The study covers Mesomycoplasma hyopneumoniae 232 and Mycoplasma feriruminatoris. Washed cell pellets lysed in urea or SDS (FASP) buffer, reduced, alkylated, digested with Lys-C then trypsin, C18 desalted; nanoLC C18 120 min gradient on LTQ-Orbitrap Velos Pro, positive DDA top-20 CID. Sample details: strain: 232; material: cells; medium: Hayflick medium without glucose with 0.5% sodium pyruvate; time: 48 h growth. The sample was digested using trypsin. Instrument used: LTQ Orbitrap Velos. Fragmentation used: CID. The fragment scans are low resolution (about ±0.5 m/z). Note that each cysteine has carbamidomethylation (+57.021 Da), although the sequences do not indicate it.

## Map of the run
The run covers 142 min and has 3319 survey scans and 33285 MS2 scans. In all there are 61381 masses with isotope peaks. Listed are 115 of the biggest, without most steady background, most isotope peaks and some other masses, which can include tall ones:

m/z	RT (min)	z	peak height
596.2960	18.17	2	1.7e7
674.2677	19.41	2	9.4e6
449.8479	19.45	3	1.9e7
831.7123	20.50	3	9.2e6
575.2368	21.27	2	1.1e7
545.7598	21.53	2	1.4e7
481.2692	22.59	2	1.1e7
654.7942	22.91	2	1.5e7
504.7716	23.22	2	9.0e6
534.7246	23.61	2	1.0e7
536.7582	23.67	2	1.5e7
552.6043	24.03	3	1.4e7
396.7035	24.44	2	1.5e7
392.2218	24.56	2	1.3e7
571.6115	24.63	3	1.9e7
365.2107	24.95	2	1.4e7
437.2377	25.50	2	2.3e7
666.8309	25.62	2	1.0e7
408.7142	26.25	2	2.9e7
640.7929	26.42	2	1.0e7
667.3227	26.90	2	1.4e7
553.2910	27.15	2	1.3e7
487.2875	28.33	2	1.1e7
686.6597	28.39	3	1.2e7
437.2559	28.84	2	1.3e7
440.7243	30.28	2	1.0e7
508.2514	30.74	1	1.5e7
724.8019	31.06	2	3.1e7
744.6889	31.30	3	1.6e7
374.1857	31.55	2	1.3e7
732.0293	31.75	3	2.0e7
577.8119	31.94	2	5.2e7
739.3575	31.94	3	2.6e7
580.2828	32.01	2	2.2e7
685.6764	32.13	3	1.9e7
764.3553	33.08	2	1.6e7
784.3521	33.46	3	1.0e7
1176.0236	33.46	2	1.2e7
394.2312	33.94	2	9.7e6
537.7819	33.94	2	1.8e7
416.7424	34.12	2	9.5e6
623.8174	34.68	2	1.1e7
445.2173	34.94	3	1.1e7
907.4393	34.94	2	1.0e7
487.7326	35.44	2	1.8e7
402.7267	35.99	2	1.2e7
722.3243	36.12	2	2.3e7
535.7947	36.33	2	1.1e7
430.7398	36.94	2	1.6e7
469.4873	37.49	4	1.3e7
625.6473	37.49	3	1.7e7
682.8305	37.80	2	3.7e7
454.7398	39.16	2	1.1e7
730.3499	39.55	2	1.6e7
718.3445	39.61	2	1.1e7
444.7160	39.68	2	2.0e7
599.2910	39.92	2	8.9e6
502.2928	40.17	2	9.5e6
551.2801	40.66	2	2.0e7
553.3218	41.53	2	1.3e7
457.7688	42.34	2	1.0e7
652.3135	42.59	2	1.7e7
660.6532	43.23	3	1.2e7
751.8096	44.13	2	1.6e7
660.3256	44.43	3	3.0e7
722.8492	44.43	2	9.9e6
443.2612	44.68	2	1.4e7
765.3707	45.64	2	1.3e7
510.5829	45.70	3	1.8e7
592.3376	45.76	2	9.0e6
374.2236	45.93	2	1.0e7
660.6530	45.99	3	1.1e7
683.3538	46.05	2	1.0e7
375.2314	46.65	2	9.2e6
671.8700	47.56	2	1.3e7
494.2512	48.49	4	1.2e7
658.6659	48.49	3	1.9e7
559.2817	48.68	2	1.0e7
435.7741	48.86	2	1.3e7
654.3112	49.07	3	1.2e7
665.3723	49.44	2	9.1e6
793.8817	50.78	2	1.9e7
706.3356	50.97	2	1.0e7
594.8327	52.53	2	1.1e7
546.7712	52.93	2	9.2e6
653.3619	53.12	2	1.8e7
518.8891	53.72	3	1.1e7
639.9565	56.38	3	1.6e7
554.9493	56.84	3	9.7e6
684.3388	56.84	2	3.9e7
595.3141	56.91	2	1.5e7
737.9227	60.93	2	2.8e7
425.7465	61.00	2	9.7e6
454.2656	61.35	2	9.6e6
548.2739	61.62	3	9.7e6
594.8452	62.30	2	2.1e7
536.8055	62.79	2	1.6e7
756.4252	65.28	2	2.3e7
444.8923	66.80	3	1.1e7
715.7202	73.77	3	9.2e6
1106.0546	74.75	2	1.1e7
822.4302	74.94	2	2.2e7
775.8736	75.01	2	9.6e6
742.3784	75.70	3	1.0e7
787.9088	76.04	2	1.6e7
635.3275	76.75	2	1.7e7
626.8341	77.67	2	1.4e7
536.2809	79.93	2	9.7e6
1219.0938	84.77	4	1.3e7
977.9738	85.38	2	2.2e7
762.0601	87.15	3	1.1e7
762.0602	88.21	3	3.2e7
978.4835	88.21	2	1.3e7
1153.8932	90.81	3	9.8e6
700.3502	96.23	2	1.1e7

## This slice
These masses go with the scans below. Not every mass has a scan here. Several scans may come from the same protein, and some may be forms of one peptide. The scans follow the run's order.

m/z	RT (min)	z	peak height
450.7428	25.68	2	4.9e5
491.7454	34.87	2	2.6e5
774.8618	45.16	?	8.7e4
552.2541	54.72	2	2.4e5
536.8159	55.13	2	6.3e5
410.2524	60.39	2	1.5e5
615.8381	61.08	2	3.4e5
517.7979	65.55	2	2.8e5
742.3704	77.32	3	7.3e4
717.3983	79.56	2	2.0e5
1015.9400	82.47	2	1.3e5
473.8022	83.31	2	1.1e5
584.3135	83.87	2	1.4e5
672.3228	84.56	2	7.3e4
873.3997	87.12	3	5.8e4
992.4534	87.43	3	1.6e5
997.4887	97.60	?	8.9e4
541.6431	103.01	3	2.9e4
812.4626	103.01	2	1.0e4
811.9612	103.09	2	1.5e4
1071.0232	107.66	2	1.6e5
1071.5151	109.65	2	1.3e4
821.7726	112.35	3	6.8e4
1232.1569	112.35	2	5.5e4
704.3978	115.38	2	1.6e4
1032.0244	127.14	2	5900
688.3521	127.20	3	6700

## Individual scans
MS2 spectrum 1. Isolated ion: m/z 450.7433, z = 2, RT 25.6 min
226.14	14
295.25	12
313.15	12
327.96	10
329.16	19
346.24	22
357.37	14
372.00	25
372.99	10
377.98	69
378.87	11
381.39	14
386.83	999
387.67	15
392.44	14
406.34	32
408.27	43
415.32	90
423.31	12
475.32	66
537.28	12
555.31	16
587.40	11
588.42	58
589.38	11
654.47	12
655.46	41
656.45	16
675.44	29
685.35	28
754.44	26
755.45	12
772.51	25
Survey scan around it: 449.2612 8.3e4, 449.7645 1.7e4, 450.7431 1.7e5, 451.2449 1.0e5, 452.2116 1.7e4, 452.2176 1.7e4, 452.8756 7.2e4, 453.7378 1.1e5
Proposed sequence: AGPSLEAQK (confidence 99%)
Assigned peaks: 346.24 is y3, 386.83 is y7++, 406.34 is y8-H2O++, 408.27 is b5-H2O, 415.32 is y8++, 475.32 is y4, 588.42 is y5, 589.38 is y5 isotope, 675.44 is y6, 772.51 is y7

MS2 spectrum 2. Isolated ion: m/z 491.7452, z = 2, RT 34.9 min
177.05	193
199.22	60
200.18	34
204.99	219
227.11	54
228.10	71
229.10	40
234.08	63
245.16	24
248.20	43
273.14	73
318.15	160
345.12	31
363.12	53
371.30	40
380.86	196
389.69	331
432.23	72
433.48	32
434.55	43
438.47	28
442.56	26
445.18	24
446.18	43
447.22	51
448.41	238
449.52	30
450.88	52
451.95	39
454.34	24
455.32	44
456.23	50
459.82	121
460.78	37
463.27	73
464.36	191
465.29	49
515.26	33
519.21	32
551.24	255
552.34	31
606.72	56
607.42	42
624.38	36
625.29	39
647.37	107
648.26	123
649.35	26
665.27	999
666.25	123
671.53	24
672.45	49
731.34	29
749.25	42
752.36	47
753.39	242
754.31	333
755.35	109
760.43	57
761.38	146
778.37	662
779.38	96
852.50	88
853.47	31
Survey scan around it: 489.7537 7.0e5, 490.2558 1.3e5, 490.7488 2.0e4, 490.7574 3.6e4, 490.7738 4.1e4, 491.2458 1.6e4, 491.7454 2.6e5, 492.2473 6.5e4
Proposed sequence: GFINSTESK (confidence 99%)
Assigned peaks: 177.05 is a2, 204.99 is b2, 234.08 is y2, 318.15 is b3, 345.12 is y3-H2O, 363.12 is y3, 380.86 is y7-H2O++, 389.69 is y7++, 432.23 is b4, 446.18 is y4-H2O, 447.22 is y4-NH3, 464.36 is y4, 465.29 is y4 isotope, 519.21 is b5, 551.24 is y5, 552.34 is y5 isotope, 647.37 is y6-H2O, 648.26 is y6-NH3, 649.35 is y6-NH3 isotope, 665.27 is y6, 666.25 is y6 isotope, 731.34 is b7-H2O, 749.25 is b7, 760.43 is y7-H2O, 761.38 is y7-NH3, 778.37 is y7, 779.38 is y7 isotope

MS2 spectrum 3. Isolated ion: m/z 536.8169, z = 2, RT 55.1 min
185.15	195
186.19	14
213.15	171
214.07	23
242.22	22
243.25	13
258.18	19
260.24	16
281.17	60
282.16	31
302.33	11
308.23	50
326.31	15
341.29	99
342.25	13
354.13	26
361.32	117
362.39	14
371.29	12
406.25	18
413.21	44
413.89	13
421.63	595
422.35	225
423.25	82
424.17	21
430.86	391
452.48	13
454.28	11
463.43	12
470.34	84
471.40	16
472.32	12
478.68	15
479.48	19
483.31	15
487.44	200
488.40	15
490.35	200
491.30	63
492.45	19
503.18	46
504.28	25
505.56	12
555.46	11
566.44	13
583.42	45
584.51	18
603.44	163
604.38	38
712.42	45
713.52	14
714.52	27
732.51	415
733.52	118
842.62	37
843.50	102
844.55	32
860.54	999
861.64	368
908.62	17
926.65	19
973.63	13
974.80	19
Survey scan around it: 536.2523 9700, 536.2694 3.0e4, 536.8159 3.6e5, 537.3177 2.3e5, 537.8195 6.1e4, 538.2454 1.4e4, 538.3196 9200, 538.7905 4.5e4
Proposed sequence: VIQEIETLK (confidence 99%)
Assigned peaks: 185.15 is a2, 213.15 is b2, 242.22 is y2-H2O, 341.29 is b3, 361.32 is y3, 362.39 is y3 isotope, 430.86 is y7++, 470.34 is b4, 471.40 is b4 isotope, 487.44 is y8++, 490.35 is y4, 491.30 is y4 isotope, 583.42 is b5, 584.51 is b5 isotope, 603.44 is y5, 604.38 is y5 isotope, 712.42 is b6, 713.52 is b6 isotope, 714.52 is y6-H2O, 732.51 is y6, 733.52 is y6 isotope, 842.62 is y7-H2O, 843.50 is y7-NH3, 844.55 is y7-NH3 isotope, 860.54 is y7, 861.64 is y7 isotope

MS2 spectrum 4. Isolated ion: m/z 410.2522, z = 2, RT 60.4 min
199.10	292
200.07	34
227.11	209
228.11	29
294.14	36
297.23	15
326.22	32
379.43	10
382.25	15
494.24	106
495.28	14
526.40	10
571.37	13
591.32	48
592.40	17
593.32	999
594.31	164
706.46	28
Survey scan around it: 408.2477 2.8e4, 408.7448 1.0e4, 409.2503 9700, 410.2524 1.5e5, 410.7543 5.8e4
Proposed sequence: LIVAEFK (confidence 80%)
Assigned peaks: 199.10 is a2, 227.11 is b2, 294.14 is y2, 326.22 is b3, 494.24 is y4, 495.28 is y4 isotope, 526.40 is b5, 593.32 is y5, 594.31 is y5 isotope, 706.46 is y6

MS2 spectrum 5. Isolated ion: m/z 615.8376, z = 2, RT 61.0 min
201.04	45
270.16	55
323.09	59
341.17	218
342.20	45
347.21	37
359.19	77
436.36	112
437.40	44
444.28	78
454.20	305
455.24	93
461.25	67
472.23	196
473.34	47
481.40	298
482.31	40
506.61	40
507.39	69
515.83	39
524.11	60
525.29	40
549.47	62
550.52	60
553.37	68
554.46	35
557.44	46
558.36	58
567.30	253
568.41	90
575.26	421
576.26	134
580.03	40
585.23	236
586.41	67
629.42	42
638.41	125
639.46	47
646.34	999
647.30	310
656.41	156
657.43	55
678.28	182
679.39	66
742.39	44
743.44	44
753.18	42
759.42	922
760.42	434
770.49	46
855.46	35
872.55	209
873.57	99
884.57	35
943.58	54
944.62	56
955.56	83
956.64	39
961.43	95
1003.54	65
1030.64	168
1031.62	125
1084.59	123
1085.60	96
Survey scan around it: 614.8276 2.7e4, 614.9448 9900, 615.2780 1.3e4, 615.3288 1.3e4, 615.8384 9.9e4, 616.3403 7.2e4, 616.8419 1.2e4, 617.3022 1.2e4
Proposed sequence: SLSAILANNAEK (confidence 99%)
Assigned peaks: 201.04 is b2, 270.16 is b3-H2O, 341.17 is b4-H2O, 347.21 is y3, 359.19 is b4, 454.20 is b5-H2O, 455.24 is b5-H2O isotope, 461.25 is y4, 472.23 is b5, 473.34 is b5 isotope, 515.83 is y10++, 558.36 is y5-NH3, 567.30 is b6-H2O, 568.41 is b6-H2O isotope, 575.26 is y5, 576.26 is y5 isotope, 638.41 is b7-H2O, 639.46 is b7-H2O isotope, 646.34 is y6, 647.30 is y6 isotope, 656.41 is b7, 657.43 is b7 isotope, 759.42 is y7, 760.42 is y7 isotope, 770.49 is b8, 855.46 is y8-NH3, 872.55 is y8, 873.57 is y8 isotope, 884.57 is b9, 943.58 is y9, 955.56 is b10, 956.64 is b10 isotope, 1030.64 is y10, 1031.62 is y10 isotope, 1084.59 is b11, 1085.60 is b11 isotope

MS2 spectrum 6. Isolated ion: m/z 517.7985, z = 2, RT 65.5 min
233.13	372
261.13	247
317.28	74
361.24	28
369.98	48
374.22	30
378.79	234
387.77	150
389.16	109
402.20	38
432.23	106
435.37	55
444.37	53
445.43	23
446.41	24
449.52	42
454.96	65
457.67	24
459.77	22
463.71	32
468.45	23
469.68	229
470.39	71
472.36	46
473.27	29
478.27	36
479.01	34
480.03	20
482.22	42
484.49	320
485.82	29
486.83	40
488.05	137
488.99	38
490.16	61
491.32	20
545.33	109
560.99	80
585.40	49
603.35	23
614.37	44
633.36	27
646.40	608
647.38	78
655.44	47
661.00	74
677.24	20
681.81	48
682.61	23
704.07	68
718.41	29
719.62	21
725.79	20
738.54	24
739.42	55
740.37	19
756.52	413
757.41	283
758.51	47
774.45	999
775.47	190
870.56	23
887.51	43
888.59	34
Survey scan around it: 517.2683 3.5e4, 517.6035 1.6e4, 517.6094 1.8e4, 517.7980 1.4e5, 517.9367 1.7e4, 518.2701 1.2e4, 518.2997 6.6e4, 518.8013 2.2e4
Proposed sequence: FLQTIDGLK (confidence 99%)
Assigned peaks: 233.13 is a2, 261.13 is b2, 317.28 is y3, 361.24 is a3, 378.79 is y7-H2O++, 387.77 is y7++, 389.16 is b3, 432.23 is y4, 545.33 is y5, 585.40 is b5-H2O, 603.35 is b5, 646.40 is y6, 647.38 is y6 isotope, 718.41 is b6, 774.45 is y7, 887.51 is y8

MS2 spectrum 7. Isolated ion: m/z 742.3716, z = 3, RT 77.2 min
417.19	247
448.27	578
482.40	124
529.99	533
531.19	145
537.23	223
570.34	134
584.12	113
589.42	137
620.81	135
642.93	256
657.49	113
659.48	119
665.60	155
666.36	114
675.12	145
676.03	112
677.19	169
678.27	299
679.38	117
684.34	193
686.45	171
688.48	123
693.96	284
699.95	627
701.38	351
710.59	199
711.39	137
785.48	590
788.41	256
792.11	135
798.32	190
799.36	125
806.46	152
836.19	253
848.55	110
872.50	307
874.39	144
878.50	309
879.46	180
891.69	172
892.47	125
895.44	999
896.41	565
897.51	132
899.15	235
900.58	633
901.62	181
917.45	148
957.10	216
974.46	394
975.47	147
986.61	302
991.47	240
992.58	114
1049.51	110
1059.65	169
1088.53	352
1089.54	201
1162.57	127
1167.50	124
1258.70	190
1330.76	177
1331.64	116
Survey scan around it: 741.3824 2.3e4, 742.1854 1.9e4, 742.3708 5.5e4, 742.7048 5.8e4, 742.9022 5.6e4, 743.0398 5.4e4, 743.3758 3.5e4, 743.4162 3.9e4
Proposed sequence: AGPSLEAQKN(deam)GIYPNFTFNR (confidence 65%); or AGPSLEAQKNGIYPN(deam)FTFNR (confidence 10%)
Localization is not certain.
Assigned peaks under the best match: 448.27 is y7++, 529.99 is y8++, 537.23 is y4, 684.34 is y5, 699.95 is y18+++, 798.32 is y6, 799.36 is y6 isotope, 836.19 is y14++ or b16-H2O++, 895.44 is y7, 896.41 is y7 isotope, 900.58 is y15++, 957.10 is y16++, 1049.51 is y18++, 1167.50 is b12, 1330.76 is b13, 1331.64 is b13 isotope

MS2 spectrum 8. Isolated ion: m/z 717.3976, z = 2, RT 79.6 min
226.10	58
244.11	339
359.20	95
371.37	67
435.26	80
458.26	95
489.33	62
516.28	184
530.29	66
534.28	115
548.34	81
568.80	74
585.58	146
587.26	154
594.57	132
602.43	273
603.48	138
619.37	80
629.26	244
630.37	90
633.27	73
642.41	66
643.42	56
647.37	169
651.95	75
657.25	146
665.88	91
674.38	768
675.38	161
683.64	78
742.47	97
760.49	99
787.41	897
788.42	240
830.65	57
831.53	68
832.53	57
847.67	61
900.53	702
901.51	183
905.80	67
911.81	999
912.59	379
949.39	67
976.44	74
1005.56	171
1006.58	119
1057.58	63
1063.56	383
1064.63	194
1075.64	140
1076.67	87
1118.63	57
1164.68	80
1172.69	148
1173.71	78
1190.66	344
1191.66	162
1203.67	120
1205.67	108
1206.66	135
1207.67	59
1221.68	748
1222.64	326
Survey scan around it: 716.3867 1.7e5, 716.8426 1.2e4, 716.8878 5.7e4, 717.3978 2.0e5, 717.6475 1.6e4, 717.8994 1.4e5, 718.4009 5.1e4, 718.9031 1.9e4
Proposed sequence: LVGTYIISEVDPK (confidence 99%)
Assigned peaks: 226.10 is y2-H2O, 244.11 is y2, 359.20 is y3, 371.37 is b4, 458.26 is y4, 516.28 is b5-H2O, 534.28 is b5, 587.26 is y5, 602.43 is y11-H2O++, 619.37 is a6, 647.37 is b6, 651.95 is y12-H2O++, 657.25 is y6-NH3, 674.38 is y6, 675.38 is y6 isotope, 742.47 is b7-H2O, 760.49 is b7, 787.41 is y7, 788.42 is y7 isotope, 847.67 is b8, 900.53 is y8, 901.51 is y8 isotope, 976.44 is b9, 1057.58 is b10-H2O, 1063.56 is y9, 1064.63 is y9 isotope, 1075.64 is b10, 1076.67 is b10 isotope, 1164.68 is y10, 1172.69 is b11-H2O, 1173.71 is b11-H2O isotope, 1190.66 is b11, 1191.66 is b11 isotope, 1203.67 is y11-H2O, 1221.68 is y11, 1222.64 is y11 isotope

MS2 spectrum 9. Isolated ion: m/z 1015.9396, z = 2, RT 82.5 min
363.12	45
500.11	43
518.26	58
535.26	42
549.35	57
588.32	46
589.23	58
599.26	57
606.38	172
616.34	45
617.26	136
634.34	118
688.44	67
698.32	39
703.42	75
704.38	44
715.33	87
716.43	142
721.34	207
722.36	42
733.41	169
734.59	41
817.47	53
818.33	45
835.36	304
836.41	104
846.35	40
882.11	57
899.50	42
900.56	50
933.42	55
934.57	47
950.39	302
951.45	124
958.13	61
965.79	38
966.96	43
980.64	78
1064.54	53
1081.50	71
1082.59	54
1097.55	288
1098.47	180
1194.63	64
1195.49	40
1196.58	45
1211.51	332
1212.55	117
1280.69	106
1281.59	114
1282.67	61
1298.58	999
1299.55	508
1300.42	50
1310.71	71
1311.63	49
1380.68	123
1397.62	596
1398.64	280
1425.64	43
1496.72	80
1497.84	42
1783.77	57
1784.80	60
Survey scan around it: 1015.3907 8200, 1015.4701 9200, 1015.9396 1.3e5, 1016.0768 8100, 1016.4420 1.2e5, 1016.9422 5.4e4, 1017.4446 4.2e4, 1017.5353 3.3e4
Proposed sequence: AFSDNVVSNFDNN(deam)GWDTK (confidence 98%)
Assigned peaks: 363.12 is y3, 518.26 is b5-NH3, 535.26 is b5, 549.35 is y4, 588.32 is y5-H2O, 589.23 is y5-NH3, 606.38 is y5 or a6, 616.34 is b6-H2O, 617.26 is b6-NH3, 634.34 is b6, 703.42 is y6-H2O, 715.33 is b7-H2O, 716.43 is b7-NH3, 721.34 is y6, 722.36 is y6 isotope, 733.41 is b7, 734.59 is b7 isotope, 817.47 is y7-H2O, 835.36 is y7, 836.41 is y7 isotope, 933.42 is y8-NH3, 950.39 is y8, 951.45 is y8 isotope, 980.64 is y17++, 1064.54 is b10-NH3, 1081.50 is b10, 1082.59 is b10 isotope, 1097.55 is y9, 1098.47 is y9 isotope, 1196.58 is b11, 1211.51 is y10, 1212.55 is y10 isotope, 1281.59 is y11-NH3, 1298.58 is y11, 1299.55 is y11 isotope, 1310.71 is b12, 1311.63 is b12 isotope, 1380.68 is y12-NH3, 1397.62 is y12, 1398.64 is y12 isotope, 1425.64 is b13, 1496.72 is y13, 1497.84 is y13 isotope, 1783.77 is b16, 1784.80 is b16 isotope

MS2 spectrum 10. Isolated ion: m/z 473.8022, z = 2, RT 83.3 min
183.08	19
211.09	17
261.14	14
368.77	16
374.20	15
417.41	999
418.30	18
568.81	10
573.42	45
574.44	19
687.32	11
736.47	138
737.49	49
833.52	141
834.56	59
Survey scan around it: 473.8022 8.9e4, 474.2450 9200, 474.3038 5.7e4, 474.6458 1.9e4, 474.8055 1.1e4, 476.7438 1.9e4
Proposed sequence: IPYISLLK (confidence 99%)
Assigned peaks: 374.20 is b3, 417.41 is y7++, 573.42 is y5, 736.47 is y6, 737.49 is y6 isotope, 833.52 is y7, 834.56 is y7 isotope

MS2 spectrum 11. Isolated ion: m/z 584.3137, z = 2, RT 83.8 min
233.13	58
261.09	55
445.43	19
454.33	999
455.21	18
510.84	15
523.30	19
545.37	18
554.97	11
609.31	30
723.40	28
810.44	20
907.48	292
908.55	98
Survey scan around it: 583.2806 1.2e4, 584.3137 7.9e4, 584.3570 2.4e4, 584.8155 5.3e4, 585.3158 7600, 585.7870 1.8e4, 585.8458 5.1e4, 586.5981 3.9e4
Proposed sequence: FLPSNPFFAK (confidence 98%)
Assigned peaks: 233.13 is a2, 261.09 is b2, 454.33 is y8++, 609.31 is y5, 723.40 is y6, 810.44 is y7, 907.48 is y8, 908.55 is y8 isotope

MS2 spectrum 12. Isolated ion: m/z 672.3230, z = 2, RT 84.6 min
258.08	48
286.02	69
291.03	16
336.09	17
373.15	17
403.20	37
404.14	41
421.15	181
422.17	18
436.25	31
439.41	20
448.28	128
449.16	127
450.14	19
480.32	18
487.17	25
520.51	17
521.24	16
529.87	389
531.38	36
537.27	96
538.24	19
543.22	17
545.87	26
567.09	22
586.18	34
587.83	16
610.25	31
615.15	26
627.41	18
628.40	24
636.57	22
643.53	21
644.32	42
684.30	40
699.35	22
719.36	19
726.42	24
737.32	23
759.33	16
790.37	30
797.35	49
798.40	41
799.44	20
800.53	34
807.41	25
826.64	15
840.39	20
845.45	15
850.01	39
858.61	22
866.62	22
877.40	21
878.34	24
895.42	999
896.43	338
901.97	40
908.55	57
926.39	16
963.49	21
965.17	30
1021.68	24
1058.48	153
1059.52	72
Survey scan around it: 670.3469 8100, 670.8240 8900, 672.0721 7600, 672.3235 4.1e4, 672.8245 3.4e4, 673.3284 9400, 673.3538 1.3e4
Proposed sequence: N(deam)GIYPNFTFNR (confidence 98%)
Assigned peaks: 258.08 is a3, 286.02 is b3, 421.15 is a4, 436.25 is y3, 448.28 is y7++, 449.16 is b4, 450.14 is b4 isotope, 529.87 is y8++, 537.27 is y4, 538.24 is y4 isotope, 684.30 is y5, 790.37 is b7-NH3, 807.41 is b7, 877.40 is y7-H2O, 878.34 is y7-NH3, 895.42 is y7, 896.43 is y7 isotope, 1058.48 is y8, 1059.52 is y8 isotope

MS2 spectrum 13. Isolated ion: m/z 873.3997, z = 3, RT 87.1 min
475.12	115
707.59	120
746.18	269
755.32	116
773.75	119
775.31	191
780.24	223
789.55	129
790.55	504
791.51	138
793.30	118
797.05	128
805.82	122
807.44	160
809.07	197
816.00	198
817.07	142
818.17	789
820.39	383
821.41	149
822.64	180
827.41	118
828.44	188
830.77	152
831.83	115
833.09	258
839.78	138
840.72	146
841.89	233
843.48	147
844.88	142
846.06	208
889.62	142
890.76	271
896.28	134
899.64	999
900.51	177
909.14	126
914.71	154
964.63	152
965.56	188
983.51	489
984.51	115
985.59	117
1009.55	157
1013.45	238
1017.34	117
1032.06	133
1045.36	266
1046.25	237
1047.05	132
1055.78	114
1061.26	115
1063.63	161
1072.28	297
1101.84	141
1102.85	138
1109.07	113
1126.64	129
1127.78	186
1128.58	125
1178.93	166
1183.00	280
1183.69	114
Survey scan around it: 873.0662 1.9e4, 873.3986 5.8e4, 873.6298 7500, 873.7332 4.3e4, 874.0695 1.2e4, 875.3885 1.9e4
Proposed sequence: FESEVDIYGSNENDEVDSLLTNK as its M+1 isotope (confidence 85%)
Assigned peaks: 746.18 is y13++, 789.55 is y14++, 790.55 is y7, 791.51 is y7 isotope, 818.17 is y15++, 820.39 is b7, 821.41 is b7 isotope, 889.62 is y8, 899.64 is y16++, 914.71 is b16++, 983.51 is b8, 984.51 is b8 isotope, 1013.45 is y18++, 1072.28 is b19++

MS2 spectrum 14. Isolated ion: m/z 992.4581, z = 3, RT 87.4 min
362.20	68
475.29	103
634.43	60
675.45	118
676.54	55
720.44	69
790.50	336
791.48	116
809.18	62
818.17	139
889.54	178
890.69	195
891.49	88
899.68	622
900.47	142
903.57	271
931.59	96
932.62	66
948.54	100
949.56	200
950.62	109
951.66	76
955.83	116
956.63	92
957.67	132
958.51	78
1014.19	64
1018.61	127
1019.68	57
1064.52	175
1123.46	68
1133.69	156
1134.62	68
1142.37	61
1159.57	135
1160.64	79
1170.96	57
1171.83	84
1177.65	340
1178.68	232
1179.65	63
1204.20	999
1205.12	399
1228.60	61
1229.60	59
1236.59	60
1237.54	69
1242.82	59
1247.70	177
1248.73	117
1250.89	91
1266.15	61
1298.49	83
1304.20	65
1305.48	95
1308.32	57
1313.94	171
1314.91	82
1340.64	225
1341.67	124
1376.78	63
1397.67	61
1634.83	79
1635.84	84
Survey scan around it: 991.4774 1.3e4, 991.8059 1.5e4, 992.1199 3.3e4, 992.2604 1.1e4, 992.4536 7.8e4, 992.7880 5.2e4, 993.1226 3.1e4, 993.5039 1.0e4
Proposed sequence: DNKFESEVDIYGSNENDEVDSLLTNK as its M+1 isotope (confidence 95%)
Assigned peaks: 362.20 is y3, 475.29 is y4 or b8++, 634.43 is b5, 675.45 is y6, 676.54 is y6 isotope, 790.50 is y7, 791.48 is y7 isotope, 809.18 is y15-H2O++, 818.17 is y15++, 889.54 is y8, 890.69 is y16-H2O++, 899.68 is y16++, 949.56 is b8, 950.62 is b8 isotope, 955.83 is y17++, 1018.61 is y9, 1019.68 is y9 isotope, 1064.52 is b9, 1133.69 is y10, 1134.62 is y10 isotope, 1159.57 is b10-H2O, 1170.96 is y21++, 1177.65 is b10, 1178.68 is b10 isotope, 1247.70 is y11, 1248.73 is y11 isotope, 1250.89 is b22++, 1340.64 is b11, 1341.67 is b11 isotope, 1376.78 is y12, 1397.67 is b12, 1634.83 is y15, 1635.84 is y15 isotope

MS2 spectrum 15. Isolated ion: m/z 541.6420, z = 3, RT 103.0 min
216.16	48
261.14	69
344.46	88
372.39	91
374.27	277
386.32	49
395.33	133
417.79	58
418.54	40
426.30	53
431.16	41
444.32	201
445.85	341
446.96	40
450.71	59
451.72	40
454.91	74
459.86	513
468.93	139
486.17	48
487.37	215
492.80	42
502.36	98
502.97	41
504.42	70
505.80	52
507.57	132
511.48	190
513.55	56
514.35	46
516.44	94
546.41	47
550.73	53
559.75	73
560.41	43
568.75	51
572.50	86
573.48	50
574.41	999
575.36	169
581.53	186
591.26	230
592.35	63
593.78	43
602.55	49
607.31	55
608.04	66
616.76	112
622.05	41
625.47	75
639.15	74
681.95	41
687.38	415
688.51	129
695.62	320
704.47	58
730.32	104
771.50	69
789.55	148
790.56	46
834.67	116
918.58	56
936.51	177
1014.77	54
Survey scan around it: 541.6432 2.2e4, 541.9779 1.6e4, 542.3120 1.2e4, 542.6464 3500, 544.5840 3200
Proposed sequence: SKLDFPTFLSILNK (confidence 99%)
Assigned peaks: 216.16 is b2, 261.14 is y2, 344.46 is y6++, 374.27 is y3, 395.33 is b7++, 417.79 is y7++, 426.30 is b4-H2O, 444.32 is b4, 487.37 is y4, 516.44 is b9-H2O++, 574.41 is y5, 575.36 is y5 isotope, 581.53 is y10-H2O++, 591.26 is b5, 592.35 is b5 isotope, 625.47 is b11++, 681.95 is b12++, 687.38 is y6, 695.62 is y12-H2O++, 704.47 is y12++, 771.50 is b7-H2O, 789.55 is b7, 790.56 is b7 isotope, 834.67 is y7, 936.51 is b8

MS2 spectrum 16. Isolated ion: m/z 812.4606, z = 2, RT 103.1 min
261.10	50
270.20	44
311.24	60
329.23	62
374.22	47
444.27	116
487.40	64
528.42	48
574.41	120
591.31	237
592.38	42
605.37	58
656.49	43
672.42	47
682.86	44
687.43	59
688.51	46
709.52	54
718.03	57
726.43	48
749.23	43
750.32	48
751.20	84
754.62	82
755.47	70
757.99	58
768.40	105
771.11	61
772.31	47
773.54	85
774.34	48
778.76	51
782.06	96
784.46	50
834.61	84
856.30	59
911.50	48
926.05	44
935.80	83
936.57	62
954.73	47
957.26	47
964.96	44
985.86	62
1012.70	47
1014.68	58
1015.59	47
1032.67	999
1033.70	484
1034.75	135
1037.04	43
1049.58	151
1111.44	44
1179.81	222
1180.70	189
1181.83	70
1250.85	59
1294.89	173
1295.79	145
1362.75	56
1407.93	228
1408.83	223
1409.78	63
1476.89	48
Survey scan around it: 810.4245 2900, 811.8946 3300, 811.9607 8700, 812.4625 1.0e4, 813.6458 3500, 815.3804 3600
Proposed sequence: SKLDFPTFLSILNK as its M+1 isotope (confidence 99%)
Assigned peaks: 261.10 is y2, 311.24 is b3-H2O, 329.23 is b3, 374.22 is y3, 444.27 is b4, 487.40 is y4, 574.41 is y5, 591.31 is b5, 592.38 is b5 isotope, 687.43 is y6, 768.40 is y13++, 834.61 is y7, 935.80 is y8, 936.57 is b8, 1014.68 is y9-H2O, 1032.67 is y9, 1033.70 is y9 isotope, 1049.58 is b9, 1179.81 is y10, 1180.70 is y10 isotope, 1294.89 is y11, 1295.79 is y11 isotope, 1362.75 is b12, 1407.93 is y12, 1408.83 is y12 isotope, 1476.89 is b13

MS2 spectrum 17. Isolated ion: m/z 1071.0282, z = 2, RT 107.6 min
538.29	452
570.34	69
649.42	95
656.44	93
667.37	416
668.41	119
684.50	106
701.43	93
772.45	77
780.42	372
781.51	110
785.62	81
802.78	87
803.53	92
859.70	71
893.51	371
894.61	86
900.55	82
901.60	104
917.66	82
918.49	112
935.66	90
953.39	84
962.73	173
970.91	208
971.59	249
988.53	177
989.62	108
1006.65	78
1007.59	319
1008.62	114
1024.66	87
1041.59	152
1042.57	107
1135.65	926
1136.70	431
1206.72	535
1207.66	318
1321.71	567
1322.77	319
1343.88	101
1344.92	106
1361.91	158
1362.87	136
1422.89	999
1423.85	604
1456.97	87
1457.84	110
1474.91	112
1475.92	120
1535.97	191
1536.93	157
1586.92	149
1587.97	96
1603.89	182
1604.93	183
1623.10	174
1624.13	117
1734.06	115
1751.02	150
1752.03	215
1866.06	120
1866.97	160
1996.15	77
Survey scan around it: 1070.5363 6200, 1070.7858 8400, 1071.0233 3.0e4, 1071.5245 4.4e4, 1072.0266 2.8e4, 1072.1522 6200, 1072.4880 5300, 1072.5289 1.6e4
Proposed sequence: SLFGNSLTDAAGNLLEFDEK (confidence 99%)
Assigned peaks: 538.29 is y4, 649.42 is y5-H2O, 667.37 is y5, 668.41 is y5 isotope, 701.43 is b7-H2O, 780.42 is y6, 781.51 is y6 isotope, 803.53 is b8-NH3, 893.51 is y7, 894.61 is y7 isotope, 917.66 is b9-H2O, 918.49 is b9-NH3, 935.66 is b9, 988.53 is b10-H2O, 1006.65 is b10, 1007.59 is y8, 1008.62 is y8 isotope, 1135.65 is y10, 1136.70 is y10 isotope, 1206.72 is y11, 1207.66 is y11 isotope, 1321.71 is y12, 1322.77 is y12 isotope, 1422.89 is y13, 1423.85 is y13 isotope, 1457.84 is b15-NH3, 1474.91 is b15, 1475.92 is b15 isotope, 1535.97 is y14, 1536.93 is y14 isotope, 1586.92 is b16-NH3, 1587.97 is b16-NH3 isotope, 1603.89 is b16, 1604.93 is b16 isotope, 1751.02 is b17, 1866.06 is b18, 1866.97 is b18 isotope

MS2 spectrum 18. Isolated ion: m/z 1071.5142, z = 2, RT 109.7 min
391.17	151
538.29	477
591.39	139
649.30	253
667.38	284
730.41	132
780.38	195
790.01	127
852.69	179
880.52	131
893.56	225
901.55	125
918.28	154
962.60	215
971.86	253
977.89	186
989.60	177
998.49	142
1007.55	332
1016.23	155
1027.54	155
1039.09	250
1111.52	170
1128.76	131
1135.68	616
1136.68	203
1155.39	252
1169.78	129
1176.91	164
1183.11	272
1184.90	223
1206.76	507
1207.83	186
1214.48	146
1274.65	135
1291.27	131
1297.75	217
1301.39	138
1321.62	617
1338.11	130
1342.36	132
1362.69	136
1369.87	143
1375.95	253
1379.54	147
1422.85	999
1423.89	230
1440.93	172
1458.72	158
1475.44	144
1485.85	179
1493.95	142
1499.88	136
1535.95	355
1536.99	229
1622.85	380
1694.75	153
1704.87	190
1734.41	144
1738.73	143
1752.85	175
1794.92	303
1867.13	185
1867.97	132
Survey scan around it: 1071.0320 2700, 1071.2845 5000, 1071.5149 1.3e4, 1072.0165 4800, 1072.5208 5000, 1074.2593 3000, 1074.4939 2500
Against scan 17, the neutral mass is about 0.97 Da heavier. Shared peaks include scan 17's y5, y6, y7, y10, y11, y12, y13 and y14.
Proposed sequence: SLFGN(deam)SLTDAAGNLLEFDEK (confidence 90%)
Assigned peaks: 391.17 is y3, 538.29 is y4, 649.30 is y5-H2O, 667.38 is y5, 780.38 is y6, 893.56 is y7, 989.60 is y8-H2O or b10-H2O, 1007.55 is y8 or b10, 1135.68 is y10, 1136.68 is y10 isotope, 1206.76 is y11, 1207.83 is y11 isotope, 1321.62 is y12, 1362.69 is b14, 1422.85 is y13, 1423.89 is y13 isotope, 1458.72 is b15-NH3, 1535.95 is y14, 1536.99 is y14 isotope, 1622.85 is y15, 1794.92 is y17

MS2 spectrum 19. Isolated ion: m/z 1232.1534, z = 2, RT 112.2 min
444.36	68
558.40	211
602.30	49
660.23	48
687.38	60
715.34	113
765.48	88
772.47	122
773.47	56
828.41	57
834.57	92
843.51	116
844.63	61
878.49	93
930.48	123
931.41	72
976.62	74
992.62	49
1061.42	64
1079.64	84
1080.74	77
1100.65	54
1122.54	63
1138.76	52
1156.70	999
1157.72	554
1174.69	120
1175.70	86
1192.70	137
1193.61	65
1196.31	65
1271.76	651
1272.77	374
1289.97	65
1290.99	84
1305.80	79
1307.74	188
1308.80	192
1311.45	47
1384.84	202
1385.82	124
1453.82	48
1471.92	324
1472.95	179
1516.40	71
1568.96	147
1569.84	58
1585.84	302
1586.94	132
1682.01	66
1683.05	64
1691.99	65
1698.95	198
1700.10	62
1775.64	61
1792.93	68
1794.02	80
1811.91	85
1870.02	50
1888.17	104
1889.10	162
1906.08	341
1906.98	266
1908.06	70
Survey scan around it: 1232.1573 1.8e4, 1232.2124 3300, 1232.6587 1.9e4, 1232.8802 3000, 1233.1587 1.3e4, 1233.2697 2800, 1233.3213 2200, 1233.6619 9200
Proposed sequence: LYDLFLLNSIDPESATINPSIK (confidence 99%)
Assigned peaks: 444.36 is y4, 558.40 is y5, 765.48 is b6, 772.47 is y7, 773.47 is y7 isotope, 843.51 is y8, 844.63 is y8 isotope, 878.49 is b7, 930.48 is y9, 931.41 is y9 isotope, 992.62 is b8, 1079.64 is b9, 1138.76 is y11-H2O, 1156.70 is y11, 1157.72 is y11 isotope, 1174.69 is b10-H2O, 1192.70 is b10, 1193.61 is b10 isotope, 1271.76 is y12, 1272.77 is y12 isotope, 1307.74 is b11, 1308.80 is b11 isotope, 1384.84 is y13, 1385.82 is y13 isotope, 1453.82 is y14-H2O, 1471.92 is y14, 1472.95 is y14 isotope, 1585.84 is y15, 1586.94 is y15 isotope, 1682.01 is y16-NH3, 1683.05 is y16-NH3 isotope, 1691.99 is b15, 1698.95 is y16, 1700.10 is y16 isotope, 1792.93 is b16, 1811.91 is y17, 1888.17 is b17-H2O, 1889.10 is b17-NH3, 1906.08 is b17, 1906.98 is b17 isotope

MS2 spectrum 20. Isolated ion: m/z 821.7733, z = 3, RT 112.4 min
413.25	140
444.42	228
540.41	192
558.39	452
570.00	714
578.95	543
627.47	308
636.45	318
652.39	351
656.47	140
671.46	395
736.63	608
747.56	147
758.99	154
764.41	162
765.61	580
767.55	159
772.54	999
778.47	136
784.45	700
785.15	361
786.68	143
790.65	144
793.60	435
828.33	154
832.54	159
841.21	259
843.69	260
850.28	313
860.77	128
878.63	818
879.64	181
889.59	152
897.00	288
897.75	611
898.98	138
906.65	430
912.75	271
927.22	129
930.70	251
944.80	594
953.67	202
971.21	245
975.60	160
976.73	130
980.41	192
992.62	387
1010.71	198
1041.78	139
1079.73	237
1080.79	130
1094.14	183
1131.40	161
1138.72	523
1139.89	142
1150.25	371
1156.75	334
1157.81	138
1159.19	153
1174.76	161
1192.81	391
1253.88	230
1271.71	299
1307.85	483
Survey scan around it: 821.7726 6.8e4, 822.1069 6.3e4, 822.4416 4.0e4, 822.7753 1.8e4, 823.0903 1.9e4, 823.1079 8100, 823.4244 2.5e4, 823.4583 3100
Same neutral mass as scan 19, at another charge and at about the same time. The peaks in common include that scan's b11, y4, y5, y7, y8, y9, y11 and y12.
Proposed sequence: LYDLFLLNSIDPESATINPSIK (confidence 99%)
Assigned peaks: 444.42 is y4, 540.41 is y5-H2O or b9++, 558.39 is y5, 578.95 is y11++, 636.45 is y12++, 652.39 is b5, 671.46 is y6, 736.63 is y14++, 747.56 is b6-H2O, 765.61 is b6, 767.55 is b13++, 772.54 is y7, 793.60 is y15++, 841.21 is y16-H2O++, 843.69 is y8, 850.28 is y16++, 878.63 is b7, 879.64 is b7 isotope, 897.00 is b16++, 906.65 is y17++, 930.70 is y9, 944.80 is b17-H2O++, 953.67 is b17++, 971.21 is y18-H2O++, 975.60 is b8-NH3, 980.41 is y18++, 992.62 is b8, 1010.71 is b18++, 1079.73 is b9, 1080.79 is b9 isotope, 1150.25 is b21-H2O++, 1156.75 is y11, 1157.81 is y11 isotope, 1159.19 is b21++, 1174.76 is b10-H2O, 1192.81 is b10, 1271.71 is y12, 1307.85 is b11

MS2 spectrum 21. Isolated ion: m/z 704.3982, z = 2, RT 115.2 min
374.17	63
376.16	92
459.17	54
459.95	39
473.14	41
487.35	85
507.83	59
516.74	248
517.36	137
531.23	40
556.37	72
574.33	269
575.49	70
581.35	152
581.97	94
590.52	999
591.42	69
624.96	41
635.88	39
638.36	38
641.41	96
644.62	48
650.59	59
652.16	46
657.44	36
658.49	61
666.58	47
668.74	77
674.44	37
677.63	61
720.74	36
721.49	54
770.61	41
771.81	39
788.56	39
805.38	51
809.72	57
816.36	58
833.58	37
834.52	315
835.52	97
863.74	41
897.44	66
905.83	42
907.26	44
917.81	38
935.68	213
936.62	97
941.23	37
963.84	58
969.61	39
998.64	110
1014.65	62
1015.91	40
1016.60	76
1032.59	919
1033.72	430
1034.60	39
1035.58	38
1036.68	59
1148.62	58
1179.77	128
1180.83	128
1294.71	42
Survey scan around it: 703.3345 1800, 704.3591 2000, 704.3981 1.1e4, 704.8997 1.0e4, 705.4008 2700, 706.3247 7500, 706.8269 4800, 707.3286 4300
Against scan 15, the neutral mass is about 215.12 Da lighter. Shared peaks include scan 15's y3, y4 and y7. Moved by the same mass: scan 15's b5 to 376.16 (b3 here), b8 to 721.49 (b6 here).
Proposed sequence: LDFPTFLSILNK (confidence 99%)
Assigned peaks: 374.17 is y3, 376.16 is b3, 487.35 is y4, 516.74 is y9++, 574.33 is b5 or y5, 581.35 is y10-H2O++, 590.52 is y10++, 721.49 is b6, 816.36 is b7-H2O, 834.52 is y7, 835.52 is y7 isotope, 935.68 is y8, 936.62 is y8 isotope, 1014.65 is y9-H2O, 1016.60 is b9-H2O, 1032.59 is y9, 1033.72 is y9 isotope, 1034.60 is b9, 1179.77 is y10, 1294.71 is y11

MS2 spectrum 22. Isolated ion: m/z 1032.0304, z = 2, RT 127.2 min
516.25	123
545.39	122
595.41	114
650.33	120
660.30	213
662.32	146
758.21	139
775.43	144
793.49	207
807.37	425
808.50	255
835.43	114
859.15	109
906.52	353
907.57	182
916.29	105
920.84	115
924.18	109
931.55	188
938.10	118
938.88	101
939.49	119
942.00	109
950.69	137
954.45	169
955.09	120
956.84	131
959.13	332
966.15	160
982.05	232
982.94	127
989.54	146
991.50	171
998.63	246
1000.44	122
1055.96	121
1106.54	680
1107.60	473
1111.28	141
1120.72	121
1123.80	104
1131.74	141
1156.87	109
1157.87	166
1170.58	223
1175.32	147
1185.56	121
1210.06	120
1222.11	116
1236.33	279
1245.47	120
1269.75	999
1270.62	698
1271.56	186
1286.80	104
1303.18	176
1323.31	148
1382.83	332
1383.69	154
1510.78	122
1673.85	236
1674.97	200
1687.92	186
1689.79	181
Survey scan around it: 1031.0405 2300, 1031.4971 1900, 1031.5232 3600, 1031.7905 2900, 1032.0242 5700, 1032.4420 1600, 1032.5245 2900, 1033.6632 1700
Proposed sequence: STTVYQLYAEVFDGLIDK as its M+1 isotope (confidence 99%)
Assigned peaks: 545.39 is y5, 660.30 is y6, 662.32 is b6-H2O, 775.43 is b7-H2O, 793.49 is b7, 807.37 is y7, 808.50 is y7 isotope, 906.52 is y8, 907.57 is y8 isotope, 939.49 is b8-NH3, 1106.54 is y10, 1107.60 is y10 isotope, 1269.75 is y11, 1270.62 is y11 isotope, 1382.83 is y12, 1383.69 is y12 isotope, 1510.78 is y13, 1673.85 is y14, 1674.97 is y14 isotope, 1687.92 is b15

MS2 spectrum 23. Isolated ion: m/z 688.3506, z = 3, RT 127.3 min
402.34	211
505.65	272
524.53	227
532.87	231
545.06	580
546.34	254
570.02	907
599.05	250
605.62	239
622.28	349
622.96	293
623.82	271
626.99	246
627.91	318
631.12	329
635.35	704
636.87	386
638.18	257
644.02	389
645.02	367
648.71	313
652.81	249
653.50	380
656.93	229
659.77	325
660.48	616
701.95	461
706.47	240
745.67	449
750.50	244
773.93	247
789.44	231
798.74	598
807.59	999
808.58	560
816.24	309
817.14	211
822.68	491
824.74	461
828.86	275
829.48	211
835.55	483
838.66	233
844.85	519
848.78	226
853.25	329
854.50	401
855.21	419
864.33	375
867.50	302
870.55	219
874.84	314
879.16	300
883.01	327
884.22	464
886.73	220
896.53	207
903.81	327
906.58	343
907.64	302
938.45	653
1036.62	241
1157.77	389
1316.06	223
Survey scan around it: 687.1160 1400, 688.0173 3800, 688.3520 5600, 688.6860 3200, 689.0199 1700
Proposed sequence: STTVYQLYAEVFDGLIDK as its M+1 isotope (confidence 85%)
Assigned peaks: 570.02 is b10-H2O++, 635.35 is y11++, 660.48 is y6, 701.95 is b12++, 750.50 is b13-H2O++, 789.44 is y7-H2O, 807.59 is y7, 808.58 is y7 isotope, 844.85 is b15++, 906.58 is y8

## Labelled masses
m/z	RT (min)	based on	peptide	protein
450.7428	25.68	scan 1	AGPSLEAQK	mhp165
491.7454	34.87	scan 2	GFINSTESK	mhp165
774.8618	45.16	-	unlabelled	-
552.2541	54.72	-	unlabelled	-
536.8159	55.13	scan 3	VIQEIETLK	mhp165
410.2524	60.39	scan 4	LIVAEFK (uncertain)	mhp165, if the peptide is right
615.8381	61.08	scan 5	SLSAILANNAEK	mhp165
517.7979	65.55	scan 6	FLQTIDGLK	mhp165
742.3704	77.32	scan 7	AGPSLEAQKN(deam)GIYPNFTFNR (uncertain)	mhp165, if the peptide is right
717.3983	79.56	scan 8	LVGTYIISEVDPK	mhp165
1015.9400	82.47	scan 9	AFSDNVVSNFDNN(deam)GWDTK	mhp165
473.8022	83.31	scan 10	IPYISLLK	mhp165
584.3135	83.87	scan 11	FLPSNPFFAK	mhp165
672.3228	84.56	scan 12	N(deam)GIYPNFTFNR	mhp165
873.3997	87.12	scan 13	FESEVDIYGSNENDEVDSLLTNK as its M+1 isotope	mhp165
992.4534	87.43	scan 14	DNKFESEVDIYGSNENDEVDSLLTNK as its M+1 isotope	mhp165
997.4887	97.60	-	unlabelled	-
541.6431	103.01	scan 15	SKLDFPTFLSILNK	mhp165
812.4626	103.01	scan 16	SKLDFPTFLSILNK as its M+1 isotope	mhp165
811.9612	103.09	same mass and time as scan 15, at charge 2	SKLDFPTFLSILNK	mhp165
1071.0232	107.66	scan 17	SLFGNSLTDAAGNLLEFDEK	mhp165
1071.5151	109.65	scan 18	SLFGN(deam)SLTDAAGNLLEFDEK	mhp165
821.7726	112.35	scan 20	LYDLFLLNSIDPESATINPSIK	mhp165
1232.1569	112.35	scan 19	LYDLFLLNSIDPESATINPSIK	mhp165
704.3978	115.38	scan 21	LDFPTFLSILNK	mhp165
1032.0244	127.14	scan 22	STTVYQLYAEVFDGLIDK as its M+1 isotope	mhp165
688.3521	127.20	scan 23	STTVYQLYAEVFDGLIDK as its M+1 isotope	mhp165

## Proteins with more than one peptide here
- Scans 1, 2, 3, 5, 6, 8, 9, 10, 11, 12, 13, 14, 15, 16, 17, 18, 19, 20, 21, 22 and 23: 17 peptides of PDxFFG protein (mhp165, Q601N7, Mesomycoplasma hyopneumoniae). These scans cover residues 578-586, 590-607, 619-631, 653-660, 739-784, 788-796, 806-827, 847-875, 932-949, 956-977 and 1034-1047 of its 2047 residues. Scans 4 and 7 may belong here too.